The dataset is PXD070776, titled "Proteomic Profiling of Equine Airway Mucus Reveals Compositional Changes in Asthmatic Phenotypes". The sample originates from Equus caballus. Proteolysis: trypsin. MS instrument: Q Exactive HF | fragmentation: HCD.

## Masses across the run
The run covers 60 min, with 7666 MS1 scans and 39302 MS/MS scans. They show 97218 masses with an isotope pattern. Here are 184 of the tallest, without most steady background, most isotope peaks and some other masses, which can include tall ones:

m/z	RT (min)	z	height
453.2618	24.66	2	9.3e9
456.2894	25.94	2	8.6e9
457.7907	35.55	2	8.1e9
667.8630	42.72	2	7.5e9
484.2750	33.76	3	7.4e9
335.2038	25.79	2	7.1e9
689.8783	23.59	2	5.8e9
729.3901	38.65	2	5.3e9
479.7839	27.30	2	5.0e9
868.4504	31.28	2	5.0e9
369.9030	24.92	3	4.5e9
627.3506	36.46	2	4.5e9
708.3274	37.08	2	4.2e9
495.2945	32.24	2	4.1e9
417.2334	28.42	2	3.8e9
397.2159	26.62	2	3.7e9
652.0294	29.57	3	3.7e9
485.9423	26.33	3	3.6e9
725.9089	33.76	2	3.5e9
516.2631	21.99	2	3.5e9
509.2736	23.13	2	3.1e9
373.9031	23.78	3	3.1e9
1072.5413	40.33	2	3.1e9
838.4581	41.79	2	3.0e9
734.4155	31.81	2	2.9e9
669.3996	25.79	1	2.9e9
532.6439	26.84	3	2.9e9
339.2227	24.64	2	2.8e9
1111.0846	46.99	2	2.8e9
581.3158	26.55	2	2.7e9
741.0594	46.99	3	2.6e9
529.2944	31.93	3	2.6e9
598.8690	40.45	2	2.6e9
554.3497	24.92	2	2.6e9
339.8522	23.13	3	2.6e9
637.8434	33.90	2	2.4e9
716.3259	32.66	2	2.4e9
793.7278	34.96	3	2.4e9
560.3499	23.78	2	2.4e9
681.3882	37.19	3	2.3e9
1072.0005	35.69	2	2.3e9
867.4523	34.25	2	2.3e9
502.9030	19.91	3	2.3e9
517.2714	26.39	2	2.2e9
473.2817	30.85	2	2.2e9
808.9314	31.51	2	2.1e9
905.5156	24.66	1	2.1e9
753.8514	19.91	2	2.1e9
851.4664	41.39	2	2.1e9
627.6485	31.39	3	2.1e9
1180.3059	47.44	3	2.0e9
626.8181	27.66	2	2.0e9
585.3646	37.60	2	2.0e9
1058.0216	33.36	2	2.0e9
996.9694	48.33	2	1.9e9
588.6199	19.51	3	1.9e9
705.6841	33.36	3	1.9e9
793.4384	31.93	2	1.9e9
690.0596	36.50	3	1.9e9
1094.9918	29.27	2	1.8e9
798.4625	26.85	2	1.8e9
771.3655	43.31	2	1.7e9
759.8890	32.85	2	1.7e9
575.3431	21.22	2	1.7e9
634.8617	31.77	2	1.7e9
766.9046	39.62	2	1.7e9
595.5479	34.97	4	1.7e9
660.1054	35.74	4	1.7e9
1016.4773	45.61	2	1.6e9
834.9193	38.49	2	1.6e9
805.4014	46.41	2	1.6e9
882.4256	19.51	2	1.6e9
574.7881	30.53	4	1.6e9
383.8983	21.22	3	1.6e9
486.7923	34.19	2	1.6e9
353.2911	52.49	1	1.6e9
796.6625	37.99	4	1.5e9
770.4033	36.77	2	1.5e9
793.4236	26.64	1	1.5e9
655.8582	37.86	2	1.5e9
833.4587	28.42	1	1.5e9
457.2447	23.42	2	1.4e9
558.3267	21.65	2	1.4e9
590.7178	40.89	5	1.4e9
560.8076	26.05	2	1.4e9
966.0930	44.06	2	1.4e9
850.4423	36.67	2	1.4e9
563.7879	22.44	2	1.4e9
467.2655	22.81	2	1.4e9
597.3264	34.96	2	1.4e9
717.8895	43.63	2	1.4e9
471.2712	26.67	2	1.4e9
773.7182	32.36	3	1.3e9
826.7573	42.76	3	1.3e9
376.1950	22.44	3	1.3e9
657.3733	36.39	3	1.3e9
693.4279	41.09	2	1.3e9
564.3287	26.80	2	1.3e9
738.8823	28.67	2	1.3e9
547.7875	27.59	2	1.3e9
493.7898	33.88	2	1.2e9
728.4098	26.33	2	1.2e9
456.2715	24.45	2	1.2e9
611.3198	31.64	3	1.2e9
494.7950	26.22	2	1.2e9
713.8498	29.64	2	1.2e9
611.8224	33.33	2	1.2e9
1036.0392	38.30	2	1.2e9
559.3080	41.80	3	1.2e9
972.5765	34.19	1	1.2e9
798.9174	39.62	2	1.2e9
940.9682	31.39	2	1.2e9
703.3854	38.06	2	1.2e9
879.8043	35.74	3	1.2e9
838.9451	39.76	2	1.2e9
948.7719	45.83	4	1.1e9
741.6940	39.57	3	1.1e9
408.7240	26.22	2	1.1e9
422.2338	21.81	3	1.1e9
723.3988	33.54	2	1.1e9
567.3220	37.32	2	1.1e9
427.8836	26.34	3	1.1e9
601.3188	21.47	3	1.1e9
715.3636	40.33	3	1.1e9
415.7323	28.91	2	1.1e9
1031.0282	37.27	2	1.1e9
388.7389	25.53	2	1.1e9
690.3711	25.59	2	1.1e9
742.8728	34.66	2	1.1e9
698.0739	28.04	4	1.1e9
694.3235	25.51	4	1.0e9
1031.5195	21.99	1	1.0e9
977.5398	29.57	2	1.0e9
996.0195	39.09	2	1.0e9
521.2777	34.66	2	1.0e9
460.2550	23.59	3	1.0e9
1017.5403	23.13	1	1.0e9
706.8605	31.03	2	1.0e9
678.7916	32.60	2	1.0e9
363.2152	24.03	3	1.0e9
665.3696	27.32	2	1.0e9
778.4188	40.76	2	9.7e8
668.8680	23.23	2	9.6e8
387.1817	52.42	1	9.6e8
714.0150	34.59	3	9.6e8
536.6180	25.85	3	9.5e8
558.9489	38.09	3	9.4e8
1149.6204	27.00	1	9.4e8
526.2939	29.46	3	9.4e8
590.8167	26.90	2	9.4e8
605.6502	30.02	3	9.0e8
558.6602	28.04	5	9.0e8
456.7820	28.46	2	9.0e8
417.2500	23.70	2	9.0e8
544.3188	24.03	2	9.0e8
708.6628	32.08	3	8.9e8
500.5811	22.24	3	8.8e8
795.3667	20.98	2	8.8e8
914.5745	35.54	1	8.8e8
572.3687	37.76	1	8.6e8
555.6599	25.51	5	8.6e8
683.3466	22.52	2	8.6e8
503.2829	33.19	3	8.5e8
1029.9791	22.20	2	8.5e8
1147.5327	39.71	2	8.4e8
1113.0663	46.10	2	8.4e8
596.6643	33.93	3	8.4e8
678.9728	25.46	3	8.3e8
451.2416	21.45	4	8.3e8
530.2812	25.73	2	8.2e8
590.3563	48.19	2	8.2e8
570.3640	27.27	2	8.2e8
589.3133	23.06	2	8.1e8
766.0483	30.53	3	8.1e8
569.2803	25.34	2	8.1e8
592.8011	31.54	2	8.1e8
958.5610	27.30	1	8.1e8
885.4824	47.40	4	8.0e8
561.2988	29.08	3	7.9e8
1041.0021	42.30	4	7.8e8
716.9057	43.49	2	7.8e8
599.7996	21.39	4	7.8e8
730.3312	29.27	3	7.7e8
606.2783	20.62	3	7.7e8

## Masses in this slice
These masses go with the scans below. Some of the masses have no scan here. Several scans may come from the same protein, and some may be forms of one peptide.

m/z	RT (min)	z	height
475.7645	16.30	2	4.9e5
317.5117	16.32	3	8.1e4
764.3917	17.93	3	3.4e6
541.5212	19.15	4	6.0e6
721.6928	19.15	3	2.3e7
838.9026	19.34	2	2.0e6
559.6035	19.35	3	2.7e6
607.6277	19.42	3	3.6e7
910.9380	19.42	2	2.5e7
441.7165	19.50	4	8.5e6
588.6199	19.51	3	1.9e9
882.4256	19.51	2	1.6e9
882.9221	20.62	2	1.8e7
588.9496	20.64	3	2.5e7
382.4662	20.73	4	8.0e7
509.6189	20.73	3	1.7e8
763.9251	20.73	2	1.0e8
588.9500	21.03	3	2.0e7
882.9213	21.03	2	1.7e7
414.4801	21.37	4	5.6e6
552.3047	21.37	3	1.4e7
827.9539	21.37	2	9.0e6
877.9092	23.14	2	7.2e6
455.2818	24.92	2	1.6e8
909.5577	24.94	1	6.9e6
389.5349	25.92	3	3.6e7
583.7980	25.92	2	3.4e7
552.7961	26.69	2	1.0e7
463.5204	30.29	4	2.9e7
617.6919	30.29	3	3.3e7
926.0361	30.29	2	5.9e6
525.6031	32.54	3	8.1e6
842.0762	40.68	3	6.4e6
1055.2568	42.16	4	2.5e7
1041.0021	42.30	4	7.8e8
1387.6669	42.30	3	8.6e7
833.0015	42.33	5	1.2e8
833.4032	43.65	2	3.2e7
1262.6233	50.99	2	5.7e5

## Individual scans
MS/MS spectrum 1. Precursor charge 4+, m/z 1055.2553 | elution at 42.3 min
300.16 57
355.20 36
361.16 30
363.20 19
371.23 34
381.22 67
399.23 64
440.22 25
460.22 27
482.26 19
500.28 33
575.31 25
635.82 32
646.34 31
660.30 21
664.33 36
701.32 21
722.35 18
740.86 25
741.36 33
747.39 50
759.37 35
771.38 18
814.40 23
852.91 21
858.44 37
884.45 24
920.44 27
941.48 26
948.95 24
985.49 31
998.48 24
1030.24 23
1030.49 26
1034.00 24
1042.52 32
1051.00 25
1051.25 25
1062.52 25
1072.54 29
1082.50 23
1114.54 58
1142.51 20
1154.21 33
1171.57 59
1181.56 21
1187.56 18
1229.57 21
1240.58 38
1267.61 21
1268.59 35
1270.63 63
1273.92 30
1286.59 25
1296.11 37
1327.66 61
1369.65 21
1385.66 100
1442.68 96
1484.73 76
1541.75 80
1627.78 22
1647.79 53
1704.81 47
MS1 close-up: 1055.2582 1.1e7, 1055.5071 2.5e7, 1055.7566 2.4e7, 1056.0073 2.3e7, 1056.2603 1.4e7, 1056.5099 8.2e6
Matched peaks: 575.31 [y5], 646.34 [y6], 747.39 [y7], 941.48 [y8], 1042.52 [y9], 1171.57 [y10], 1270.63 [y11], 635.82 [y11^2], 1327.66 [y12], 664.33 [y12^2], 1442.68 [y13], 1541.75 [y14], 771.38 [y14^2], 1704.81 [y15], 852.91 [y15^2], 1296.11 [y22^2], 1369.65 [y23^2], 1273.92 [y33^3], 300.16 [b3], 399.23 [b4], 500.28 [b5], 660.30 [b6], 759.37 [b7], 858.44 [b8], 1072.54 [b10], 740.86 [b14^2], 1627.78 [b15], 814.40 [b15^2], 920.44 [b17^2], 1034.00 [b19^2], 355.20 [y3-H2O], 1181.56 [y20-NH3^2], 381.22 [b4-H2O], 482.26 [b5-H2O], 741.36 [b7-H2O], 371.23 [a4], 1051.00 [p-NH3^4], 361.16 [internal VTC(cam)], 440.22 [internal PDVQ], 460.22 [internal VTC(cam)V], 701.32 [internal PDVQFN], 1051.25 [p-NH3^4 isotope]
First choice: TPTVTC(cam)VVVDVGHDFPDVQFNWYVDGVETH(cam)TATTEPK
Confidence: weak
Competing matches: TPTVTC(cam)VVVDVGHDFPDVQFNWYVDGVE(cam)THTATTEPK - very weak
The peaks do not settle the modification site.
From: Immunoglobulin heavy constant mu (IGHM, A0A5F5PLA4), if the peptide is right

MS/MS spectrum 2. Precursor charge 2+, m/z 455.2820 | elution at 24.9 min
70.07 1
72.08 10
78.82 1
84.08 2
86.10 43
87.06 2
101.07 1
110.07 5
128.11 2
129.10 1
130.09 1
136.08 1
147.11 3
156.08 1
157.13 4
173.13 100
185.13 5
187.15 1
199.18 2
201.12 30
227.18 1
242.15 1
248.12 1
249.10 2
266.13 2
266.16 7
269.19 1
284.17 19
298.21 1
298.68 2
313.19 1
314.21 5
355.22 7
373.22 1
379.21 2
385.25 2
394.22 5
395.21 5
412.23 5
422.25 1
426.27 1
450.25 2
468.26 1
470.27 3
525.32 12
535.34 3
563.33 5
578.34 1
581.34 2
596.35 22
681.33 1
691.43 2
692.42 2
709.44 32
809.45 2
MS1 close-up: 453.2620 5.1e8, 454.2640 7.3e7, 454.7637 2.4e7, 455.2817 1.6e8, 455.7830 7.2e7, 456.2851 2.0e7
Matched peaks: 147.11 [y1], 284.17 [y2], 412.23 [y3], 525.32 [y4], 596.35 [y5], 298.68 [y5^2], 709.44 [y6], 355.22 [y6^2], 201.12 [b2], 314.21 [b3], 385.25 [b4], 129.10 [y1-H2O], 130.09 [y1-NH3], 266.16 [y2-H2O], 394.22 [y3-H2O], 395.21 [y3-NH3], 692.42 [y6-NH3], 373.22 [b7-H2O^2], 173.13 [a2], 157.13 [internal LA-CO], 185.13 [internal LA], 199.18 [internal IL-CO], 227.18 [internal IL], 242.15 [internal IQ], 266.13 [internal QH], 298.21 [internal ILA], 313.19 [internal AIQ], 379.21 [internal IQH], 426.27 [internal LAIQ], 450.25 [internal AIQH], 84.08 [imm K-NH3], 86.10 [imm L/I], 101.07 [imm Q], 110.07 [imm H]
First choice: SILAIQHK
Confidence: very strong
Competing matches: nothing close
From: Immunoglobulin heavy constant mu (IGHM, A0A5F5PLA4)

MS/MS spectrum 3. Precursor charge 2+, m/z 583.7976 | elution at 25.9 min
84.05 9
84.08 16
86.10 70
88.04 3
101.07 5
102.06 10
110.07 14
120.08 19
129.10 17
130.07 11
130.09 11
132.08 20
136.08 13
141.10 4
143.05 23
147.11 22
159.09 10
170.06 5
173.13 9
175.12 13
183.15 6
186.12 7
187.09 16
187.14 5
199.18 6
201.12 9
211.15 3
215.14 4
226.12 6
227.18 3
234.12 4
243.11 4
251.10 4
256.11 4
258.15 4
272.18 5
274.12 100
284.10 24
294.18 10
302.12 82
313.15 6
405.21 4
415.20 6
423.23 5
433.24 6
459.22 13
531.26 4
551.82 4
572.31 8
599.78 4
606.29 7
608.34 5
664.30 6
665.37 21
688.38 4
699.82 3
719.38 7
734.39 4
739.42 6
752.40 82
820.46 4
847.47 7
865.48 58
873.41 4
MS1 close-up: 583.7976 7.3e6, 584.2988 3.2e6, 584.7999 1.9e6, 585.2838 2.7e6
Matched peaks: 147.11 [y1], 294.18 [y2], 423.23 [y3], 608.34 [y4], 665.37 [y5], 752.40 [y6], 865.48 [y7], 433.24 [y7^2], 302.12 [b2], 415.20 [b3], 873.41 [b7], 129.10 [y1-H2O], 130.09 [y1-NH3], 405.21 [y3-H2O], 734.39 [y6-H2O], 847.47 [y7-H2O], 284.10 [b2-H2O], 88.04 [a1], 274.12 [a2], 173.13 [internal LS-CO], 201.12 [internal LS], 258.15 [internal LSG], 459.22 [internal SGK(cam)E], 84.05 [imm E-H2O], 84.08 [imm K-NH3], 86.10 [imm L/I], 102.06 [imm E], 120.08 [imm F], 159.09 [imm W]
First choice: DWLSGK(cam)EFK
Confidence: moderate
Competing matches: nothing close
From: Immunoglobulin heavy constant mu (IGHM, A0A5F5PLA4), if the peptide is right

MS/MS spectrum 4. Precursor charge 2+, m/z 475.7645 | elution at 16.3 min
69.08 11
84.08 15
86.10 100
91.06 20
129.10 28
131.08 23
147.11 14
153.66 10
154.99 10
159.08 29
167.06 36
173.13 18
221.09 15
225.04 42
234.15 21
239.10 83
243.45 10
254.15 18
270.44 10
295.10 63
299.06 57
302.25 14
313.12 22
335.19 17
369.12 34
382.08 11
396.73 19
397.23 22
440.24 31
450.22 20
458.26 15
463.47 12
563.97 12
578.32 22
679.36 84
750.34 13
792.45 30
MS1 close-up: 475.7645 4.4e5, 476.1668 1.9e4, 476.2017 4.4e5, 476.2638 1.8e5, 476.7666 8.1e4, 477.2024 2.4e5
Matched peaks: 147.11 [y1], 234.15 [y2], 335.19 [y3], 450.22 [y4], 578.32 [y5], 679.36 [y6], 792.45 [y7], 396.73 [y7^2], 440.24 [y8^2], 159.08 [b2], 129.10 [y1-H2O], 254.15 [b3-H2O], 131.08 [a2], 458.26 [internal ITKD], 84.08 [imm K-NH3], 86.10 [imm L/I]
First choice: ASITKDTSK
Confidence: very strong
Competing matches: nothing close
From: Immunoglobulin heavy constant mu (IGHM, A0A5F5PLA4)

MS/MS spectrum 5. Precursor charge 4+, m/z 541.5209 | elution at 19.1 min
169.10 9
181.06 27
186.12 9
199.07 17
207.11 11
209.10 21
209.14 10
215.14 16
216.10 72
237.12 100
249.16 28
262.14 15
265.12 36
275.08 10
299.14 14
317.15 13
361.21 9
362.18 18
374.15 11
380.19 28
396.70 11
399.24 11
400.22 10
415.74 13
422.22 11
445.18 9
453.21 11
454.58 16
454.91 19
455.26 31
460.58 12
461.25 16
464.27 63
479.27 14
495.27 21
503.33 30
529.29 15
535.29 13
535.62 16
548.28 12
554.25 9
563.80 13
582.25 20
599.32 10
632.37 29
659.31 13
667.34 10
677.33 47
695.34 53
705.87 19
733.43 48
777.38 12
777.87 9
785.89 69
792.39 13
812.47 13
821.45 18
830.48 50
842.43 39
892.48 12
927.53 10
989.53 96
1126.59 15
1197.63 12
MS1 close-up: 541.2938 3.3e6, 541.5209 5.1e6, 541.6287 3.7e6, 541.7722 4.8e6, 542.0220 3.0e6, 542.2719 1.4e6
Matched peaks: 262.14 [y2], 361.21 [y3], 892.48 [y8], 989.53 [y9], 495.27 [y9^2], 1126.59 [y10], 563.80 [y10^2], 1197.63 [y11], 599.32 [y11^2], 705.87 [y13^2], 785.89 [y14^2], 842.43 [y15^2], 216.10 [b2], 317.15 [b3], 777.38 [y14-NH3^2], 199.07 [b2-NH3], 299.14 [b3-H2O], 374.15 [internal C(cam)NV], 400.22 [internal K(cam)VD], 422.22 [internal NVAH]
First choice: SQTYIC(cam)NVAHPASSTK(cam)VDK
Confidence: moderate
Competing matches: nothing close
From: Immunoglobulin heavy constant mu (IGHM, A0A5F5PLA4), if the peptide is right

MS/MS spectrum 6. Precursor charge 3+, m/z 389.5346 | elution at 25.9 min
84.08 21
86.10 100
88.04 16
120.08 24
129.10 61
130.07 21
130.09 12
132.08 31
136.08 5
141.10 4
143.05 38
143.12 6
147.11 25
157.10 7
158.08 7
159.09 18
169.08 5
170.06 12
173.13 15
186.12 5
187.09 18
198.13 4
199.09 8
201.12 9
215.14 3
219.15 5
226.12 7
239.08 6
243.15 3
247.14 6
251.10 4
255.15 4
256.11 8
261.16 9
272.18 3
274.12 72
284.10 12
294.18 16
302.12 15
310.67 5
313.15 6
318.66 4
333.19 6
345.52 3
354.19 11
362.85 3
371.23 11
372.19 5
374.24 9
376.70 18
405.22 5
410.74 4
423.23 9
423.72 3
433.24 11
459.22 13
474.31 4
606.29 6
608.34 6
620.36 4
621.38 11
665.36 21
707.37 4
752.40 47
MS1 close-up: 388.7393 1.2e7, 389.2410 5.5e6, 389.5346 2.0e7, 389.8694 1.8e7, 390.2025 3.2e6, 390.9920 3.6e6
Matched peaks: 147.11 [y1], 294.18 [y2], 423.23 [y3], 608.34 [y4], 665.36 [y5], 333.19 [y5^2], 752.40 [y6], 376.70 [y6^2], 433.24 [y7^2], 302.12 [b2], 129.10 [y1-H2O], 130.09 [y1-NH3], 405.22 [y3-H2O], 284.10 [b2-H2O], 88.04 [a1], 274.12 [a2], 173.13 [internal LS-CO], 201.12 [internal LS], 243.15 [internal GK(cam)], 372.19 [internal GK(cam)E], 459.22 [internal SGK(cam)E], 84.08 [imm K-NH3], 86.10 [imm L/I], 120.08 [imm F], 159.09 [imm W]
First choice: DWLSGK(cam)EFK
Confidence: moderate
Competing matches: nothing close
From: Immunoglobulin heavy constant mu (IGHM, A0A5F5PLA4), if the peptide is right

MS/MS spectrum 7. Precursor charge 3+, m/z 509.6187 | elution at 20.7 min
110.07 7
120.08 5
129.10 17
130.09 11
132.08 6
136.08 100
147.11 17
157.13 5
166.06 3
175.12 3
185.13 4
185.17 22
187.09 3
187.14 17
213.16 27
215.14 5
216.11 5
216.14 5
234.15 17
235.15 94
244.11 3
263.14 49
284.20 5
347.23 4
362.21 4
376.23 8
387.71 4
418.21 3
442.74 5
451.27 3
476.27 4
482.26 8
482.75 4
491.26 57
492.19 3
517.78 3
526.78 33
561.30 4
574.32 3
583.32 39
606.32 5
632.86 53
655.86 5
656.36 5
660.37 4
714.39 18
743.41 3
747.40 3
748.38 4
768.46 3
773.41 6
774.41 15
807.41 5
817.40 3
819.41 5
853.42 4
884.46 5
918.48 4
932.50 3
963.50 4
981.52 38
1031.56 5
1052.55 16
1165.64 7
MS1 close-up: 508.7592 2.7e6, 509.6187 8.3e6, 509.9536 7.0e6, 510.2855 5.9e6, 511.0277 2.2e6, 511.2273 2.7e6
Matched peaks: 147.11 [y1], 234.15 [y2], 347.23 [y3], 476.27 [y4], 747.40 [y6], 884.46 [y7], 442.74 [y7^2], 981.52 [y8], 491.26 [y8^2], 1052.55 [y9], 526.78 [y9^2], 1165.64 [y10], 583.32 [y10^2], 632.86 [y11^2], 714.39 [y12^2], 263.14 [b2], 362.21 [b3], 129.10 [y1-H2O], 130.09 [y1-NH3], 216.14 [y2-H2O], 963.50 [y8-H2O], 482.26 [y8-H2O^2], 482.75 [y8-NH3^2], 574.32 [y10-H2O^2], 517.78 [b9-NH3^2], 235.15 [a2], 157.13 [internal LA-CO], 185.13 [internal LA], 185.17 [internal VL-CO], 213.16 [internal VL], 284.20 [internal VLA], 376.23 [internal YVL], 748.38 [internal PHRDEL], 110.07 [imm H], 136.08 [imm Y]
First choice: VYVLAPHRDELSK
Confidence: very strong
Competing matches: nothing close
From: Immunoglobulin heavy constant mu (IGHM, A0A5F5PLA4)

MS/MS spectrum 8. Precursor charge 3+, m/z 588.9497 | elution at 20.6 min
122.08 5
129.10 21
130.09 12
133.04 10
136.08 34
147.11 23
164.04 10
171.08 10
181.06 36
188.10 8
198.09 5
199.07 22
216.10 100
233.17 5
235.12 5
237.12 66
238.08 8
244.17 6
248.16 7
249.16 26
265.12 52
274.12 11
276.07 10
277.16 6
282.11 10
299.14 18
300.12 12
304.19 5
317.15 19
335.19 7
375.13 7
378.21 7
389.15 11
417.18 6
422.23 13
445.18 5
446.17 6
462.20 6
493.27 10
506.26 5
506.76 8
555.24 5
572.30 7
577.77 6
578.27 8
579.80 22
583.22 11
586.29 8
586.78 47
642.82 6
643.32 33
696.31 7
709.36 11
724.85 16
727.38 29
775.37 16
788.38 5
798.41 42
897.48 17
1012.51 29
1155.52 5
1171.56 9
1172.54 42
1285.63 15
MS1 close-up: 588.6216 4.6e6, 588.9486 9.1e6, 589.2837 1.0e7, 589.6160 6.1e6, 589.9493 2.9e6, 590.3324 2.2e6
Matched peaks: 147.11 [y1], 248.16 [y2], 335.19 [y3], 422.23 [y4], 493.27 [y5], 727.38 [y7], 798.41 [y8], 897.48 [y9], 1012.51 [y10], 506.76 [y10^2], 1172.54 [y11], 586.78 [y11^2], 1285.63 [y12], 643.32 [y12^2], 724.85 [y13^2], 775.37 [y14^2], 216.10 [b2], 317.15 [b3], 129.10 [y1-H2O], 130.09 [y1-NH3], 572.30 [y6-H2O], 709.36 [y7-H2O], 1155.52 [y11-NH3], 577.77 [y11-H2O^2], 198.09 [b2-H2O], 199.07 [b2-NH3], 299.14 [b3-H2O], 300.12 [b3-NH3], 462.20 [b4-H2O], 188.10 [a2], 235.12 [internal HP], 237.12 [internal TY-CO], 249.16 [internal YI-CO], 265.12 [internal TY], 274.12 [internal IC(cam)], 276.07 [internal C(cam)N(deam)], 277.16 [internal YI], 378.21 [internal TYI], 389.15 [internal IC(cam)N(deam)], 446.17 [internal C(cam)N(deam)VA], 133.04 [imm C(cam)], 136.08 [imm Y], 578.27 [y11-H2O^2 isotope]
First choice: SQTYIC(cam)N(deam)VAHPASSTK
Confidence: very strong
Competing matches: nothing close
From: Immunoglobulin heavy constant mu (IGHM, A0A5F5PLA4)

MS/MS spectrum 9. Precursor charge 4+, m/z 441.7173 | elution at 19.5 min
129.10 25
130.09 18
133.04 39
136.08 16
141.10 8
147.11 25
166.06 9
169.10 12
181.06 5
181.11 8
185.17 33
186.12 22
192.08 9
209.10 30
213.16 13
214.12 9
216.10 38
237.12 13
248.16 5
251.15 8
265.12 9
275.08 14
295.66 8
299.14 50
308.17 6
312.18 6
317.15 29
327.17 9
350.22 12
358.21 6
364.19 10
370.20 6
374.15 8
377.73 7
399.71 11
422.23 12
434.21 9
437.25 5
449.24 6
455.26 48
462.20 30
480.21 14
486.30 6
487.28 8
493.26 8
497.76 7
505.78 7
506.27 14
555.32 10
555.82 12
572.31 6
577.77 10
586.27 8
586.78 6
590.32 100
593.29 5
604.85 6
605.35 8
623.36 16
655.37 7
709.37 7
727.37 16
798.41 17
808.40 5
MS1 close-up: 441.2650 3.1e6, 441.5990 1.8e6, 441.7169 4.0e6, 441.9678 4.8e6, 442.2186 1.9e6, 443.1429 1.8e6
Relative to scan 8, the neutral mass is about 0.99 Da lighter. Shared peaks include that scan's b2, b3, y1, y2, y4, y5, y7 and y8. Shifted by that mass, divided by the ion's charge: scan 8's y10^2 to 506.27.
Matched peaks: 147.11 [y1], 248.16 [y2], 422.23 [y4], 493.26 [y5], 590.32 [y6], 295.66 [y6^2], 727.37 [y7], 364.19 [y7^2], 798.41 [y8], 399.71 [y8^2], 449.24 [y9^2], 506.27 [y10^2], 216.10 [b2], 317.15 [b3], 480.21 [b4], 593.29 [b5], 129.10 [y1-H2O], 130.09 [y1-NH3], 572.31 [y6-H2O], 709.37 [y7-H2O], 497.76 [y10-NH3^2], 577.77 [y11-NH3^2], 299.14 [b3-H2O], 462.20 [b4-H2O], 141.10 [internal PA-CO], 169.10 [internal PA], 181.11 [internal AH-CO], 186.12 [internal NV-CO], 209.10 [internal AH], 214.12 [internal NV], 237.12 [internal TY-CO], 265.12 [internal TY], 275.08 [internal C(cam)N], 308.17 [internal VAH], 374.15 [internal C(cam)NV], 133.04 [imm C(cam)], 136.08 [imm Y]
First choice: SQTYIC(cam)NVAHPASSTK
Confidence: very strong
Competing matches: nothing close
From: Immunoglobulin heavy constant mu (IGHM, A0A5F5PLA4)

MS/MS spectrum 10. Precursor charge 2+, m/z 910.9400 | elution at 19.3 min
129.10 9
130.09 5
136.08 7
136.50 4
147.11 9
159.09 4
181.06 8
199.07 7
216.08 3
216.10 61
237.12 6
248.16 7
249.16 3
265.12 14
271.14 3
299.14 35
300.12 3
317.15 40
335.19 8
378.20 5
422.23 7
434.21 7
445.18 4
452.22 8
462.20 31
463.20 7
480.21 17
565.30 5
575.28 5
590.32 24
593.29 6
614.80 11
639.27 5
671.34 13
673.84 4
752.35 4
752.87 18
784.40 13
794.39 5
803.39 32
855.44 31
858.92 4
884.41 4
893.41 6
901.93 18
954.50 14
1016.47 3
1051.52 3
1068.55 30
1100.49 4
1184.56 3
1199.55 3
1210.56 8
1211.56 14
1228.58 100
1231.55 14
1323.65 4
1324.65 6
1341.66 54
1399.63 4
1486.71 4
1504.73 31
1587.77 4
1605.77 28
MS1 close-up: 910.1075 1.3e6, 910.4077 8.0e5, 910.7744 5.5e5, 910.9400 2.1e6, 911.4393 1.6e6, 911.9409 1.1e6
Relative to scan 9, the neutral mass is about 57.03 Da heavier. Shared peaks include that scan's b2, b3, b4, b5, y1, y2, y4 and y6. Shifted by that mass: scan 9's y7 to 784.40, y8 to 855.44.
Matched peaks: 147.11 [y1], 248.16 [y2], 335.19 [y3], 422.23 [y4], 590.32 [y6], 784.40 [y7], 855.44 [y8], 954.50 [y9], 1068.55 [y10], 1228.58 [y11], 614.80 [y11^2], 1341.66 [y12], 671.34 [y12^2], 1504.73 [y13], 752.87 [y13^2], 1605.77 [y14], 803.39 [y14^2], 216.10 [b2], 317.15 [b3], 480.21 [b4], 593.29 [b5], 1231.55 [b10], 129.10 [y1-H2O], 130.09 [y1-NH3], 1051.52 [y10-NH3], 1210.56 [y11-H2O], 1211.56 [y11-NH3], 1323.65 [y12-H2O], 1324.65 [y12-NH3], 1486.71 [y13-H2O], 1587.77 [y14-H2O], 794.39 [y14-H2O^2], 858.92 [y15-NH3^2], 199.07 [b2-NH3], 299.14 [b3-H2O], 300.12 [b3-NH3], 462.20 [b4-H2O], 575.28 [b5-H2O], 452.22 [a4], 565.30 [a5], 901.93 [p-H2O^2], 237.12 [internal TY-CO], 265.12 [internal TY], 378.20 [internal TYI], 136.08 [imm Y]
First choice: SQTYIC(cam)NVAH(cam)PASSTK
Confidence: strong
Competing matches: nothing close
From: Immunoglobulin heavy constant mu (IGHM, A0A5F5PLA4)

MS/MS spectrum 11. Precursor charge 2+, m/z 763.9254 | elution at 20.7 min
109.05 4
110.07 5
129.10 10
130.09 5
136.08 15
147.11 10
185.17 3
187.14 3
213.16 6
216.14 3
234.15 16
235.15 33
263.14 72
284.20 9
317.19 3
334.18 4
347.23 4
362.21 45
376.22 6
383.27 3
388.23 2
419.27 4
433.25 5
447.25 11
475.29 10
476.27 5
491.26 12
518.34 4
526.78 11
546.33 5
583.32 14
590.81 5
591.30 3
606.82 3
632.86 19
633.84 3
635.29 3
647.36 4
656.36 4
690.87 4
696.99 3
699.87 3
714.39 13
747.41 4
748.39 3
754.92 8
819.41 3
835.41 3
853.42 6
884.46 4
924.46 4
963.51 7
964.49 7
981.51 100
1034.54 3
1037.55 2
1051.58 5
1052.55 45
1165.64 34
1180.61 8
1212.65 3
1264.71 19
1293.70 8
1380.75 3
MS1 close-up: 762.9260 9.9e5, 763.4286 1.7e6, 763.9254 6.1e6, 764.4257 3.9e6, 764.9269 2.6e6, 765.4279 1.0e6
Same neutral mass as scan 7, at another charge and at about the same time. Shared peaks include scan 7's y8, y8^2, y9, y9^2, y10, y10^2, y11^2 and y12^2.
Matched peaks: 147.11 [y1], 234.15 [y2], 347.23 [y3], 476.27 [y4], 591.30 [y5], 747.41 [y6], 884.46 [y7], 981.51 [y8], 491.26 [y8^2], 1052.55 [y9], 526.78 [y9^2], 1165.64 [y10], 583.32 [y10^2], 1264.71 [y11], 632.86 [y11^2], 714.39 [y12^2], 263.14 [b2], 362.21 [b3], 475.29 [b4], 546.33 [b5], 1051.58 [b9], 1180.61 [b10], 590.81 [b10^2], 1293.70 [b11], 647.36 [b11^2], 690.87 [b12^2], 129.10 [y1-H2O], 130.09 [y1-NH3], 216.14 [y2-H2O], 963.51 [y8-H2O], 964.49 [y8-NH3], 1034.54 [b9-NH3], 235.15 [a2], 754.92 [p-H2O^2], 185.17 [internal VL-CO], 213.16 [internal VL], 284.20 [internal VLA], 376.22 [internal YVL], 635.29 [internal PHRDE], 110.07 [imm H], 136.08 [imm Y]
First choice: VYVLAPHRDELSK
Confidence: very strong
Competing matches: nothing close
From: Immunoglobulin heavy constant mu (IGHM, A0A5F5PLA4)

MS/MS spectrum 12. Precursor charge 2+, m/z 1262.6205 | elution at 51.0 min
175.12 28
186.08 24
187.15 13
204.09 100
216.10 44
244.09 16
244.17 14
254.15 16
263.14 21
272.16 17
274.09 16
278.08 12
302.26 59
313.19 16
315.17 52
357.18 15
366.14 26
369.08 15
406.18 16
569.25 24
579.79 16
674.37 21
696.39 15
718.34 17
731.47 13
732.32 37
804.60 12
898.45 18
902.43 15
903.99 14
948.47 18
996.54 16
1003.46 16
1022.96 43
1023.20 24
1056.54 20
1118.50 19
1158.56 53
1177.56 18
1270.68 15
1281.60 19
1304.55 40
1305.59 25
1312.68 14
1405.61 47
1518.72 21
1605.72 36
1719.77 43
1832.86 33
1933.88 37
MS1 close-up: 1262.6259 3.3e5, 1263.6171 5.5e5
Matched peaks: 175.12 [y1], 406.18 [y3], 569.25 [y4], 732.32 [y5], 902.43 [y7], 1003.46 [y8], 1118.50 [y9], 1304.55 [y11], 1405.61 [y12], 1518.72 [y13], 1605.72 [y14], 1719.77 [y15], 1832.86 [y16], 1933.88 [y17], 216.10 [b2], 315.17 [b3], 254.15 [internal LTG-H2O], 272.16 [internal LTG]
First choice: SQVYLTLNSLTGEDTAVYYC(cam)AR
Confidence: strong
Competing matches: nothing close
From: Immunoglobulin heavy constant mu (IGHM, A0A5F5PLA4)

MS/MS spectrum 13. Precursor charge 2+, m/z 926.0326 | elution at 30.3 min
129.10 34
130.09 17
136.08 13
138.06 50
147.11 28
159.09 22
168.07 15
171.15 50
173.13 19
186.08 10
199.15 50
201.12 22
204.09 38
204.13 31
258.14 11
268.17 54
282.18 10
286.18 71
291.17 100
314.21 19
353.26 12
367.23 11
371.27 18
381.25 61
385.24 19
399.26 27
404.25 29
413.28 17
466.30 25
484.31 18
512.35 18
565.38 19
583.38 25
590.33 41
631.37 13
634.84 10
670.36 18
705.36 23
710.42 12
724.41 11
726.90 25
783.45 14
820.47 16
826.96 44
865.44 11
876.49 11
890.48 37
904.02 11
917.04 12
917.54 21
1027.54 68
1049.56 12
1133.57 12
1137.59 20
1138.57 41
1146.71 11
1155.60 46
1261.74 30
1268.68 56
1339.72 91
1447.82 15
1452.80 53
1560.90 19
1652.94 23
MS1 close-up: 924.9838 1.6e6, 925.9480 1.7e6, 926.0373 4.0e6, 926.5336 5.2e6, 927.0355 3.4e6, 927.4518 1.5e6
Matched peaks: 147.11 [y1], 204.13 [y2], 291.17 [y3], 404.25 [y4], 590.33 [y5], 705.36 [y6], 890.48 [y7], 1027.54 [y8], 1155.60 [y9], 1268.68 [y10], 634.84 [y10^2], 1339.72 [y11], 670.36 [y11^2], 1452.80 [y12], 726.90 [y12^2], 783.45 [y13^2], 826.96 [y14^2], 876.49 [y15^2], 199.15 [b2], 286.18 [b3], 399.26 [b4], 512.35 [b5], 583.38 [b6], 1146.71 [b10], 1261.74 [b11], 631.37 [b11^2], 1447.82 [b12], 724.41 [b12^2], 1560.90 [b13], 129.10 [y1-H2O], 130.09 [y1-NH3], 1137.59 [y9-H2O], 1138.57 [y9-NH3], 268.17 [b3-H2O], 381.25 [b4-H2O], 565.38 [b6-H2O], 171.15 [a2], 371.27 [a4], 173.13 [internal SI-CO], 201.12 [internal SI], 258.14 [internal LSG], 314.21 [internal SIL], 413.28 [internal VSIL], 159.09 [imm W]
First choice: VVSILAIQHK(cam)DWLSGK
Confidence: strong
Competing matches: nothing close
From: Immunoglobulin heavy constant mu (IGHM, A0A5F5PLA4)

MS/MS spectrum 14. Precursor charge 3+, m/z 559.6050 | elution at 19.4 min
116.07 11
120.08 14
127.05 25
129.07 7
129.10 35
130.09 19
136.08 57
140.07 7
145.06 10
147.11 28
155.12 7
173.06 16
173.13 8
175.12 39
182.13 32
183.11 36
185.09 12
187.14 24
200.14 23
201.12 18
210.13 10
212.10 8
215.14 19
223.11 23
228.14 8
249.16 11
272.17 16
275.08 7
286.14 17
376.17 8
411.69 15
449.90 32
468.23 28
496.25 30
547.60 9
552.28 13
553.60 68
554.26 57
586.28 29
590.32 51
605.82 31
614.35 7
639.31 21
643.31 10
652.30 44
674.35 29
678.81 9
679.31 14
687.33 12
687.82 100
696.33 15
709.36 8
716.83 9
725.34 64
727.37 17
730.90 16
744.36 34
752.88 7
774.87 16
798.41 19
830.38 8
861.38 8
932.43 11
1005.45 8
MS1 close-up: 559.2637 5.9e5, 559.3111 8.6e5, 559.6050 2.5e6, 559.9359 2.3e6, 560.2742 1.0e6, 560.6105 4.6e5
Compared with scan 9, the neutral mass is about 87.05 Da lighter. The peaks in common include scan 9's y1, y6, y7 and y8.
Matched peaks: 147.11 [y1], 590.32 [y6], 727.37 [y7], 798.41 [y8], 586.28 [y11^2], 774.87 [y14^2], 129.10 [y1-H2O], 130.09 [y1-NH3], 116.07 [y2-NH3^2], 709.36 [y7-H2O], 212.10 [b2-H2O], 861.38 [b7-H2O], 932.43 [b8-H2O], 553.60 [p-H2O^3], 136.08 [imm Y]
First choice: QTYIC(cam)NVAHPASSTK
Confidence: strong
Competing matches: nothing close
From: Immunoglobulin heavy constant mu (IGHM, A0A5F5PLA4)

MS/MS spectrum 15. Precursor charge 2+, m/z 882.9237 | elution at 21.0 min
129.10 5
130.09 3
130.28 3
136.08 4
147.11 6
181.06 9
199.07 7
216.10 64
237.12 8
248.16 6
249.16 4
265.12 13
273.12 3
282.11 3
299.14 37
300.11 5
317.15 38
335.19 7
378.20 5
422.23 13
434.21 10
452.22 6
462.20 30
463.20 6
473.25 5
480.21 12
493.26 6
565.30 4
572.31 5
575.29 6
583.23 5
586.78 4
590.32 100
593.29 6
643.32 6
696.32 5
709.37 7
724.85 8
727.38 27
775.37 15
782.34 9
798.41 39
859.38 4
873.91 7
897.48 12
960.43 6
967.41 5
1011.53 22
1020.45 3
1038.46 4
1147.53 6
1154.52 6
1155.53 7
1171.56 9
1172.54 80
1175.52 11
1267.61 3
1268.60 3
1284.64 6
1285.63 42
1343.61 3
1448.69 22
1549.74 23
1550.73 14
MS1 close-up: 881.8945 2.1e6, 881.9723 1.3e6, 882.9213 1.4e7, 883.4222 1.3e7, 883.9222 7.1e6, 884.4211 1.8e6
The same neutral mass as scan 8, at another charge and at about the same time. Recurring here: that scan's y8, y9, y11, y11^2, y12, y12^2, y13^2 and y14^2.
Matched peaks: 147.11 [y1], 248.16 [y2], 335.19 [y3], 422.23 [y4], 493.26 [y5], 590.32 [y6], 727.38 [y7], 798.41 [y8], 897.48 [y9], 1172.54 [y11], 586.78 [y11^2], 1285.63 [y12], 643.32 [y12^2], 1448.69 [y13], 724.85 [y13^2], 1549.74 [y14], 775.37 [y14^2], 216.10 [b2], 317.15 [b3], 480.21 [b4], 593.29 [b5], 1038.46 [b9], 1175.52 [b10], 1343.61 [b12], 129.10 [y1-H2O], 130.09 [y1-NH3], 572.31 [y6-H2O], 709.37 [y7-H2O], 1154.52 [y11-H2O], 1267.61 [y12-H2O], 1268.60 [y12-NH3], 199.07 [b2-NH3], 299.14 [b3-H2O], 462.20 [b4-H2O], 575.29 [b5-H2O], 1020.45 [b9-H2O], 452.22 [a4], 565.30 [a5], 1147.53 [a10], 873.91 [p-H2O^2], 237.12 [internal TY-CO], 265.12 [internal TY], 378.20 [internal TYI], 136.08 [imm Y], 1155.53 [y11-H2O isotope]
First choice: SQTYIC(cam)N(deam)VAHPASSTK
Confidence: very strong
Competing matches: nothing close
From: Immunoglobulin heavy constant mu (IGHM, A0A5F5PLA4)

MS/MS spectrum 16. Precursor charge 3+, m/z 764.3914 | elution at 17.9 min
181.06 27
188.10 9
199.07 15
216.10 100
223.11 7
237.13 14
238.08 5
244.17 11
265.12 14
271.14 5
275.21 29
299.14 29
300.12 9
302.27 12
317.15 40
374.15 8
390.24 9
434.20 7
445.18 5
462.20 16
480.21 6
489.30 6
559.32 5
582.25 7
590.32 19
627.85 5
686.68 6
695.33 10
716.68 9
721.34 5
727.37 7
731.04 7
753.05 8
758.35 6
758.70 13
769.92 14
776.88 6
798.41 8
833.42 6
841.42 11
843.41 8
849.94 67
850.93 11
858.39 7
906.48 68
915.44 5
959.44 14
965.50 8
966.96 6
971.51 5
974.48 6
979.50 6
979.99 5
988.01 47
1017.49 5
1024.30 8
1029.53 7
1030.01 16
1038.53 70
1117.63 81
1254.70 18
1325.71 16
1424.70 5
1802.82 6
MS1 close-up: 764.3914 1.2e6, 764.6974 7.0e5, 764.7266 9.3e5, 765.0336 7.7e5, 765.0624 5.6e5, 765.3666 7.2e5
Compared with scan 10, the neutral mass is about 470.29 Da heavier. Shared peaks include scan 10's b2, b3 and b4. Moved by the same mass, divided by the ion's charge: that scan's y7 to 1254.70 (y11 here), y8 to 1325.71 (y12 here), y11^2 to 849.94 (y15^2 here), y12^2 to 906.48 (y16^2 here), y13^2 to 988.01 (y17^2 here).
Matched peaks: 275.21 [y2], 390.24 [y3], 489.30 [y4], 1117.63 [y10], 559.32 [y10^2], 1254.70 [y11], 627.85 [y11^2], 1325.71 [y12], 769.92 [y14^2], 849.94 [y15^2], 906.48 [y16^2], 988.01 [y17^2], 1038.53 [y18^2], 216.10 [b2], 317.15 [b3], 480.21 [b4], 841.42 [y15-NH3^2], 979.50 [y17-NH3^2], 1029.53 [y18-H2O^2], 1030.01 [y18-NH3^2], 199.07 [b2-NH3], 299.14 [b3-H2O], 300.12 [b3-NH3], 462.20 [b4-H2O], 188.10 [a2], 237.13 [internal TY-CO], 265.12 [internal TY], 374.15 [internal C(cam)NV]
First choice: SQTYIC(cam)NVAHPASSTK(cam)VDKK
Confidence: moderate
Competing matches: nothing close
From: Immunoglobulin heavy constant mu (IGHM, A0A5F5PLA4), if the peptide is right

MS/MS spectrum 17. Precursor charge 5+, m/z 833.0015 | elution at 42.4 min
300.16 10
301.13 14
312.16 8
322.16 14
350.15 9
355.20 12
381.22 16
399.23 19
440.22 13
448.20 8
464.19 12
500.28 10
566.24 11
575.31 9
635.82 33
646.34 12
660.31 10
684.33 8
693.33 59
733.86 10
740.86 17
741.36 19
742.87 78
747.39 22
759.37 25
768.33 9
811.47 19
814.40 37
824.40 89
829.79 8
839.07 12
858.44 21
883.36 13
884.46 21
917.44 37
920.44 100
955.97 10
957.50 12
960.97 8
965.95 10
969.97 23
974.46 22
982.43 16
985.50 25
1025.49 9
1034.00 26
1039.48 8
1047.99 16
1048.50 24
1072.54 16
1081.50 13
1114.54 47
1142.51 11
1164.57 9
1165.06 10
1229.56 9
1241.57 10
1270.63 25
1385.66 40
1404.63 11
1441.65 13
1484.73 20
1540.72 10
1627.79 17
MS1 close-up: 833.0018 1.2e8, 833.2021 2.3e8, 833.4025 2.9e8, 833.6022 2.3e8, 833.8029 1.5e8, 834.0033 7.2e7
Matched peaks: 575.31 [y5], 646.34 [y6], 747.39 [y7], 884.46 [y8], 985.50 [y9], 1114.54 [y10], 1270.63 [y12], 635.82 [y12^2], 1385.66 [y13], 693.33 [y13^2], 1484.73 [y14], 742.87 [y14^2], 824.40 [y15^2], 917.44 [y16^2], 974.46 [y17^2], 1047.99 [y18^2], 300.16 [b3], 399.23 [b4], 500.28 [b5], 660.31 [b6], 759.37 [b7], 858.44 [b8], 1072.54 [b10], 740.86 [b14^2], 1627.79 [b15], 814.40 [b15^2], 920.44 [b17^2], 969.97 [b18^2], 1034.00 [b19^2], 355.20 [y3-H2O], 684.33 [y13-H2O^2], 733.86 [y14-H2O^2], 965.95 [y17-NH3^2], 1039.48 [y18-NH3^2], 381.22 [b4-H2O], 741.36 [b7-H2O], 960.97 [b18-H2O^2], 1025.49 [b19-NH3^2], 301.13 [internal NW], 312.16 [internal PDV], 322.16 [internal WY-CO], 350.15 [internal WY], 440.22 [internal PDVQ], 448.20 [internal FNW], 464.19 [internal NWY], 1048.50 [y18^2 isotope]
First choice: TPTVTC(cam)VVVDVGHDFPDVQFNWYVDGVETHTATTEPK
Confidence: very strong
Competing matches: nothing close
From: Immunoglobulin heavy constant mu (IGHM, A0A5F5PLA4)

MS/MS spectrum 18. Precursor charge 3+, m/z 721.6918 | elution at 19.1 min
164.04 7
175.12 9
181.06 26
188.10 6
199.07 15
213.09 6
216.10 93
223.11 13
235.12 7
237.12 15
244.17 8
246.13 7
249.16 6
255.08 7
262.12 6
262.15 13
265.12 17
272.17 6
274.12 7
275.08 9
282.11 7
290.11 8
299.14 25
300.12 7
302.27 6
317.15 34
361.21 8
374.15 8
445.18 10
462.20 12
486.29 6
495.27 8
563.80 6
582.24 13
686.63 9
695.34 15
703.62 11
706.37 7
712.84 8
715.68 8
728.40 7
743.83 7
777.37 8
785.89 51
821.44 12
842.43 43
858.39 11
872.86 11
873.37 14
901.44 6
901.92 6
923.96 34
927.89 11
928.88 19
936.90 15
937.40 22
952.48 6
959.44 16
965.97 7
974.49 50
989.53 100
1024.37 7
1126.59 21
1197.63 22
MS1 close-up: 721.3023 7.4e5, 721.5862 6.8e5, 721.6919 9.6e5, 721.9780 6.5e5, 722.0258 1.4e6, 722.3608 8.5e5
Relative to scan 10, this peptide measures about 342.19 Da heavier. Shared peaks include that scan's b2 and b3. Moved by the same mass, divided by the ion's charge: scan 10's y7 to 1126.59 (y10 here), y8 to 1197.63 (y11 here), y11^2 to 785.89 (y14^2 here), y12^2 to 842.43 (y15^2 here), y13^2 to 923.96 (y16^2 here).
Matched peaks: 361.21 [y3], 821.44 [y7], 989.53 [y9], 495.27 [y9^2], 1126.59 [y10], 563.80 [y10^2], 1197.63 [y11], 785.89 [y14^2], 842.43 [y15^2], 923.96 [y16^2], 974.49 [y17^2], 216.10 [b2], 317.15 [b3], 901.92 [b16^2], 777.37 [y14-NH3^2], 965.97 [y17-NH3^2], 199.07 [b2-NH3], 299.14 [b3-H2O], 300.12 [b3-NH3], 462.20 [b4-H2O], 188.10 [a2], 235.12 [internal HP], 237.12 [internal TY-CO], 265.12 [internal TY], 274.12 [internal IC(cam)], 275.08 [internal C(cam)N], 374.15 [internal C(cam)NV]
First choice: SQTYIC(cam)NVAHPASSTK(cam)VDK
Confidence: moderate
Competing matches: nothing close
From: Immunoglobulin heavy constant mu (IGHM, A0A5F5PLA4), if the peptide is right

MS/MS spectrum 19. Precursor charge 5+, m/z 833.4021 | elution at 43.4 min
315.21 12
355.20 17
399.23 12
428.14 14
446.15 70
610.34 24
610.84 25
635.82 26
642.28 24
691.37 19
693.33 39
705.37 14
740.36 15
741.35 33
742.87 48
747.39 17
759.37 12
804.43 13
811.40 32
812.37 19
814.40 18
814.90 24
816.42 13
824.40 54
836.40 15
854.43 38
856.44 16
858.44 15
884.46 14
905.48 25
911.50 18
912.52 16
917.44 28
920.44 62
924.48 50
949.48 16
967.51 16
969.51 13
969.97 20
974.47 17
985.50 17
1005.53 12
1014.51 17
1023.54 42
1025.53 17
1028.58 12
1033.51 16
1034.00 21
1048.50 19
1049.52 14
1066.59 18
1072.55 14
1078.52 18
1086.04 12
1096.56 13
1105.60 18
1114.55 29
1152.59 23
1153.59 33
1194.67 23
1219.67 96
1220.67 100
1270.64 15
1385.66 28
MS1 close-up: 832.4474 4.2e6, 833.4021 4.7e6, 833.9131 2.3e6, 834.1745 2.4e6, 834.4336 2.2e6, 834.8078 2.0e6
Matched peaks: 747.39 [y7], 884.46 [y8], 985.50 [y9], 1114.55 [y10], 1270.64 [y12], 635.82 [y12^2], 1385.66 [y13], 693.33 [y13^2], 742.87 [y14^2], 824.40 [y15^2], 917.44 [y16^2], 974.47 [y17^2], 399.23 [b4], 759.37 [b7], 858.44 [b8], 1072.55 [b10], 814.40 [b15^2], 920.44 [b17^2], 969.97 [b18^2], 1034.00 [b19^2], 355.20 [y3-H2O], 1153.59 [b11-H2O], 814.90 [b15^2 isotope]
First choice: TPTVTC(cam)VVVDVGHDFPDVQFNWYVDGVETHTATTEPK isolated at M+2
Confidence: strong
Competing matches: TPTVTC(cam)VVVDVGHDFPDVQFN(deam)WYVDGVETHTATTEPK isolated at M+1 - very weak
Either deamidation, or the instrument picked a heavier isotope.
From: Immunoglobulin heavy constant mu (IGHM, A0A5F5PLA4)

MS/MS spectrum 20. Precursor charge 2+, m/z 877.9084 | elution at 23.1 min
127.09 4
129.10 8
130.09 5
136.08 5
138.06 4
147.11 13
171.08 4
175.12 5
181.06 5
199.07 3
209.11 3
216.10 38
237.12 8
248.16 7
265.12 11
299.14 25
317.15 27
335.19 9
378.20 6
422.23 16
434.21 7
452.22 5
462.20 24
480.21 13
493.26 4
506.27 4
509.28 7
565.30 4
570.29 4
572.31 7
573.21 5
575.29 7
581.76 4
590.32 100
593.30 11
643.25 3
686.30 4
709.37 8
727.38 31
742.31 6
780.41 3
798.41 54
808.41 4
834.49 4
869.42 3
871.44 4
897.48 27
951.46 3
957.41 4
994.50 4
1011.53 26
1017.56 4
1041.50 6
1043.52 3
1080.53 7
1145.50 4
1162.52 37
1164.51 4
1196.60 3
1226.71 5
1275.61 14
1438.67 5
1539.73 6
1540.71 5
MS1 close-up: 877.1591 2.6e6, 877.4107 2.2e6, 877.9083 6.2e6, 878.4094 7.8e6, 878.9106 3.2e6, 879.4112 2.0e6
Compared with scan 9, the neutral mass is about 9.04 Da lighter. Recurring here: scan 9's y1, y2, y4, y5, y6, y7, y8 and y10^2.
Matched peaks: 147.11 [y1], 248.16 [y2], 335.19 [y3], 422.23 [y4], 493.26 [y5], 590.32 [y6], 727.38 [y7], 798.41 [y8], 897.48 [y9], 1011.53 [y10], 506.27 [y10^2], 1162.52 [y11], 581.76 [y11^2], 1275.61 [y12], 1438.67 [y13], 1539.73 [y14], 216.10 [b2], 317.15 [b3], 480.21 [b4], 593.30 [b5], 957.41 [b8], 129.10 [y1-H2O], 130.09 [y1-NH3], 572.31 [y6-H2O], 709.37 [y7-H2O], 780.41 [y8-H2O], 994.50 [y10-NH3], 1145.50 [y11-NH3], 199.07 [b2-NH3], 299.14 [b3-H2O], 462.20 [b4-H2O], 575.29 [b5-H2O], 452.22 [a4], 565.30 [a5], 209.11 [internal AH], 237.12 [internal TY-CO], 265.12 [internal TY], 378.20 [internal TYI], 136.08 [imm Y]
First choice: SQTYIC(triox)NVAHPASSTK
Confidence: strong
Competing matches: nothing close
From: Immunoglobulin heavy constant mu (IGHM, A0A5F5PLA4)

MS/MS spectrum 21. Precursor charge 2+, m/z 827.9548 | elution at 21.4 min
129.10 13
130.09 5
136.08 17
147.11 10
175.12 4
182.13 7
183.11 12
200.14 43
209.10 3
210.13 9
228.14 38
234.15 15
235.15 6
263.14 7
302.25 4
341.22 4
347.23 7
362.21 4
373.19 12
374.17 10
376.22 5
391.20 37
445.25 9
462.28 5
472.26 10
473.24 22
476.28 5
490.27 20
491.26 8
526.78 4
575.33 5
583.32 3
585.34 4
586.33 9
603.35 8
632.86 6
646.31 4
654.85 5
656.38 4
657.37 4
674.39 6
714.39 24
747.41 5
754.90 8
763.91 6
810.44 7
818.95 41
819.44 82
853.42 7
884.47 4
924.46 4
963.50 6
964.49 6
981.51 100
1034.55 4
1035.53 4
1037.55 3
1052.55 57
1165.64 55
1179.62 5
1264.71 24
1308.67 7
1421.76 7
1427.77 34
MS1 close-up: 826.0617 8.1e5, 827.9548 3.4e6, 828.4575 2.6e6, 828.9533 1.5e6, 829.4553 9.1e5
Relative to scan 11, this peptide measures about 128.06 Da heavier. Recurring here: that scan's y8^2, y9, y9^2, y10, y10^2, y11, y11^2 and y12^2. Moved by the same mass: that scan's b2 to 391.20 (b3 here), b3 to 490.27 (b4 here), b4 to 603.35 (b5 here), b5 to 674.39 (b6 here), b9 to 1179.62 (b10 here).
Matched peaks: 147.11 [y1], 234.15 [y2], 347.23 [y3], 476.28 [y4], 747.41 [y6], 884.47 [y7], 981.51 [y8], 491.26 [y8^2], 1052.55 [y9], 526.78 [y9^2], 1165.64 [y10], 583.32 [y10^2], 1264.71 [y11], 632.86 [y11^2], 1427.77 [y12], 714.39 [y12^2], 763.91 [y13^2], 228.14 [b2], 391.20 [b3], 490.27 [b4], 603.35 [b5], 674.39 [b6], 1179.62 [b10], 1308.67 [b11], 654.85 [b11^2], 1421.76 [b12], 754.90 [b13^2], 129.10 [y1-H2O], 130.09 [y1-NH3], 963.50 [y8-H2O], 964.49 [y8-NH3], 1034.55 [y9-H2O], 1035.53 [y9-NH3], 210.13 [b2-H2O], 373.19 [b3-H2O], 374.17 [b3-NH3], 472.26 [b4-H2O], 473.24 [b4-NH3], 585.34 [b5-H2O], 586.33 [b5-NH3], 656.38 [b6-H2O], 657.37 [b6-NH3], 200.14 [a2], 462.28 [a4], 818.95 [p-H2O^2], 819.44 [p-NH3^2], 235.15 [internal VY-CO], 263.14 [internal VY], 362.21 [internal VYV], 376.22 [internal YVL], 136.08 [imm Y]
First choice: QVYVLAPHRDELSK
Confidence: very strong
Competing matches: nothing close
From: Immunoglobulin heavy constant mu (IGHM, A0A5F5PLA4)

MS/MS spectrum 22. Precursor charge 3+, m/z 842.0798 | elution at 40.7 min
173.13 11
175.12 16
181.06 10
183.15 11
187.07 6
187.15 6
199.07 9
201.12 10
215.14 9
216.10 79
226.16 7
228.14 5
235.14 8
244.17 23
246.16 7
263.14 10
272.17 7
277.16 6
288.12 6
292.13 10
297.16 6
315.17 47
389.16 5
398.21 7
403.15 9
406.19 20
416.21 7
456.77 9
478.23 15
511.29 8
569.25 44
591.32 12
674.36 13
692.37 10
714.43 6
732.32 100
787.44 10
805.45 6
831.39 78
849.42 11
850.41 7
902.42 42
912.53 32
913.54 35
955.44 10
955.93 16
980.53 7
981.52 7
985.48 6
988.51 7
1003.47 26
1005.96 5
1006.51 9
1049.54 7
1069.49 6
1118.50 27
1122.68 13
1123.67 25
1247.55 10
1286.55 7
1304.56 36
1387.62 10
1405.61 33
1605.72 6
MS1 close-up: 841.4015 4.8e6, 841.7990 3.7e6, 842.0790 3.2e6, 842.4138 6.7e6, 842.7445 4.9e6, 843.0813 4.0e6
The same neutral mass as scan 12, in a different charge state, but 10 min earlier. Recurring here: scan 12's y4, y5, y7, y8, y9, y11, y12 and y14.
Matched peaks: 175.12 [y1], 246.16 [y2], 406.19 [y3], 569.25 [y4], 732.32 [y5], 831.39 [y6], 902.42 [y7], 1003.47 [y8], 1118.50 [y9], 1247.55 [y10], 1304.56 [y11], 1405.61 [y12], 1605.72 [y14], 216.10 [b2], 315.17 [b3], 478.23 [b4], 591.32 [b5], 692.37 [b6], 805.45 [b7], 389.16 [y3-NH3], 1286.55 [y11-H2O], 199.07 [b2-NH3], 297.16 [b3-H2O], 674.36 [b6-H2O], 787.44 [b7-H2O], 988.51 [b9-H2O], 173.13 [internal SL-CO], 187.07 [internal GE], 187.15 [internal LT-CO], 201.12 [internal SL], 215.14 [internal LT], 228.14 [internal QV], 235.14 [internal VY-CO], 263.14 [internal VY], 277.16 [internal YL], 403.15 [internal TGED], 416.21 [internal TLNS]
First choice: SQVYLTLNSLTGEDTAVYYC(cam)AR
Confidence: very strong
Competing matches: nothing close
From: Immunoglobulin heavy constant mu (IGHM, A0A5F5PLA4)

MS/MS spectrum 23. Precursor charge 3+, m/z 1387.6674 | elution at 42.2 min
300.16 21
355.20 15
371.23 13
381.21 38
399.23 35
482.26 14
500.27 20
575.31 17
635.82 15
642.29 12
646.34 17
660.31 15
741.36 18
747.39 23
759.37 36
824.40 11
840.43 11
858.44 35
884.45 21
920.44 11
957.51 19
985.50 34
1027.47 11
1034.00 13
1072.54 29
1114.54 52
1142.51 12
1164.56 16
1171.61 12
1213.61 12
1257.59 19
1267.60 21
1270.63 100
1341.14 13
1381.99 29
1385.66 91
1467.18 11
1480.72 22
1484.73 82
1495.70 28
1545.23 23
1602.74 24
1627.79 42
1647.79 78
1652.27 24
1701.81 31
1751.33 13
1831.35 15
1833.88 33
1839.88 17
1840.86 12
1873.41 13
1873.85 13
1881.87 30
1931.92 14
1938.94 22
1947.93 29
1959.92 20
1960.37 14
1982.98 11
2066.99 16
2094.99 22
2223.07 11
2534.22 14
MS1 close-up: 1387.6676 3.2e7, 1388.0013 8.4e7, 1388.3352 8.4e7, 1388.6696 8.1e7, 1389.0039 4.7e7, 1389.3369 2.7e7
The same neutral mass as scan 17, in a different charge state and at about the same time. Shared peaks include scan 17's y8, y9, y10, y12, y12^2, y13, y14 and y15^2.
Matched peaks: 575.31 [y5], 646.34 [y6], 747.39 [y7], 884.45 [y8], 985.50 [y9], 1114.54 [y10], 1213.61 [y11], 1270.63 [y12], 635.82 [y12^2], 1385.66 [y13], 1484.73 [y14], 1647.79 [y15], 824.40 [y15^2], 1833.88 [y16], 1947.93 [y17], 2094.99 [y18], 2534.22 [y22], 1267.60 [y22^2], 1341.14 [y23^2], 1467.18 [y25^2], 1495.70 [y26^2], 1545.23 [y27^2], 1602.74 [y28^2], 1652.27 [y29^2], 1701.81 [y30^2], 1751.33 [y31^2], 1831.35 [y32^2], 1881.87 [y33^2], 300.16 [b3], 399.23 [b4], 500.27 [b5], 660.31 [b6], 759.37 [b7], 858.44 [b8], 957.51 [b9], 1072.54 [b10], 1171.61 [b11], 1480.72 [b14], 1627.79 [b15], 1839.88 [b17], 920.44 [b17^2], 1938.94 [b18], 2066.99 [b19], 1034.00 [b19^2], 1164.56 [b21^2], 1257.59 [b22^2], 355.20 [y3-H2O], 381.21 [b4-H2O], 482.26 [b5-H2O], 642.29 [b6-H2O], 741.36 [b7-H2O], 840.43 [b8-H2O], 371.23 [a4], 1381.99 [p-NH3^3]
First choice: TPTVTC(cam)VVVDVGHDFPDVQFNWYVDGVETHTATTEPK
Confidence: very strong
Competing matches: nothing close
From: Immunoglobulin heavy constant mu (IGHM, A0A5F5PLA4)

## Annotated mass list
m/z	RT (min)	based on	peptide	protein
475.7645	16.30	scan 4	ASITKDTSK	IGHM
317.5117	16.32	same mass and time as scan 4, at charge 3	ASITKDTSK	IGHM
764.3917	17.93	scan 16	SQTYIC(cam)NVAHPASSTK(cam)VDKK (uncertain)	IGHM, if the peptide is right
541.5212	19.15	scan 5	SQTYIC(cam)NVAHPASSTK(cam)VDK (uncertain)	IGHM, if the peptide is right
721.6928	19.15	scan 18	SQTYIC(cam)NVAHPASSTK(cam)VDK (uncertain)	IGHM, if the peptide is right
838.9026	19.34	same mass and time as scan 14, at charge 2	QTYIC(cam)NVAHPASSTK	IGHM
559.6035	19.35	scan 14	QTYIC(cam)NVAHPASSTK	IGHM
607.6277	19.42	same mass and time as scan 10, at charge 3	SQTYIC(cam)NVAH(cam)PASSTK	IGHM
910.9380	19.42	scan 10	SQTYIC(cam)NVAH(cam)PASSTK	IGHM
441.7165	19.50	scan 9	SQTYIC(cam)NVAHPASSTK	IGHM
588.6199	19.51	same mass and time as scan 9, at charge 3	SQTYIC(cam)NVAHPASSTK	IGHM
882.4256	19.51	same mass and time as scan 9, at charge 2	SQTYIC(cam)NVAHPASSTK	IGHM
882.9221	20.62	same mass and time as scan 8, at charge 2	SQTYIC(cam)N(deam)VAHPASSTK	IGHM
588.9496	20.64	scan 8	SQTYIC(cam)N(deam)VAHPASSTK	IGHM
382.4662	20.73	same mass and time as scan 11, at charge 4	VYVLAPHRDELSK	IGHM
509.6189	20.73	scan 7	VYVLAPHRDELSK	IGHM
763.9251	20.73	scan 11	VYVLAPHRDELSK	IGHM
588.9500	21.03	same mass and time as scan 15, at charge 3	SQTYIC(cam)N(deam)VAHPASSTK	IGHM
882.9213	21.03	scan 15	SQTYIC(cam)N(deam)VAHPASSTK	IGHM
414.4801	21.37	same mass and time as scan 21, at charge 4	QVYVLAPHRDELSK	IGHM
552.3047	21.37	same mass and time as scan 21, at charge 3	QVYVLAPHRDELSK	IGHM
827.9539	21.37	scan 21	QVYVLAPHRDELSK	IGHM
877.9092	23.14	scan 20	SQTYIC(triox)NVAHPASSTK	IGHM
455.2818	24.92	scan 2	SILAIQHK	IGHM
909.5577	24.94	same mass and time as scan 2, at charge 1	SILAIQHK	IGHM
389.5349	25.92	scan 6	DWLSGK(cam)EFK (uncertain)	IGHM, if the peptide is right
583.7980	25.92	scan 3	DWLSGK(cam)EFK (uncertain)	IGHM, if the peptide is right
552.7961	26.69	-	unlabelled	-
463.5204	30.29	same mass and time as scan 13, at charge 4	VVSILAIQHK(cam)DWLSGK	IGHM
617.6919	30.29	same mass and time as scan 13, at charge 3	VVSILAIQHK(cam)DWLSGK	IGHM
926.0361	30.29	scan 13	VVSILAIQHK(cam)DWLSGK	IGHM
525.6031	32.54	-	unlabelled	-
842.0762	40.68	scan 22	SQVYLTLNSLTGEDTAVYYC(cam)AR	IGHM
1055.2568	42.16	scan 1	TPTVTC(cam)VVVDVGHDFPDVQFNWYVDGVETH(cam)TATTEPK (uncertain)	IGHM, if the peptide is right
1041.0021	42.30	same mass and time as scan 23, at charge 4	TPTVTC(cam)VVVDVGHDFPDVQFNWYVDGVETHTATTEPK	IGHM
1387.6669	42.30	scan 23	TPTVTC(cam)VVVDVGHDFPDVQFNWYVDGVETHTATTEPK	IGHM
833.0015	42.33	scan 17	TPTVTC(cam)VVVDVGHDFPDVQFNWYVDGVETHTATTEPK	IGHM
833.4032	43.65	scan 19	TPTVTC(cam)VVVDVGHDFPDVQFNWYVDGVETHTATTEPK isolated at M+2	IGHM
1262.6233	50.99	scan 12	SQVYLTLNSLTGEDTAVYYC(cam)AR	IGHM

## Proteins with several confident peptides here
- Scans 2, 4, 7, 8, 9, 10, 11, 12, 13, 14, 15, 17, 19, 20, 21, 22 and 23: 9 peptides of Immunoglobulin heavy constant mu (IGHM, A0A5F5PLA4). These scans cover residues 86-116, 208-223, 263-299, 309-324 and 354-367 of its 525 residues. Scans 1, 3, 5, 6, 16 and 18 may belong here too.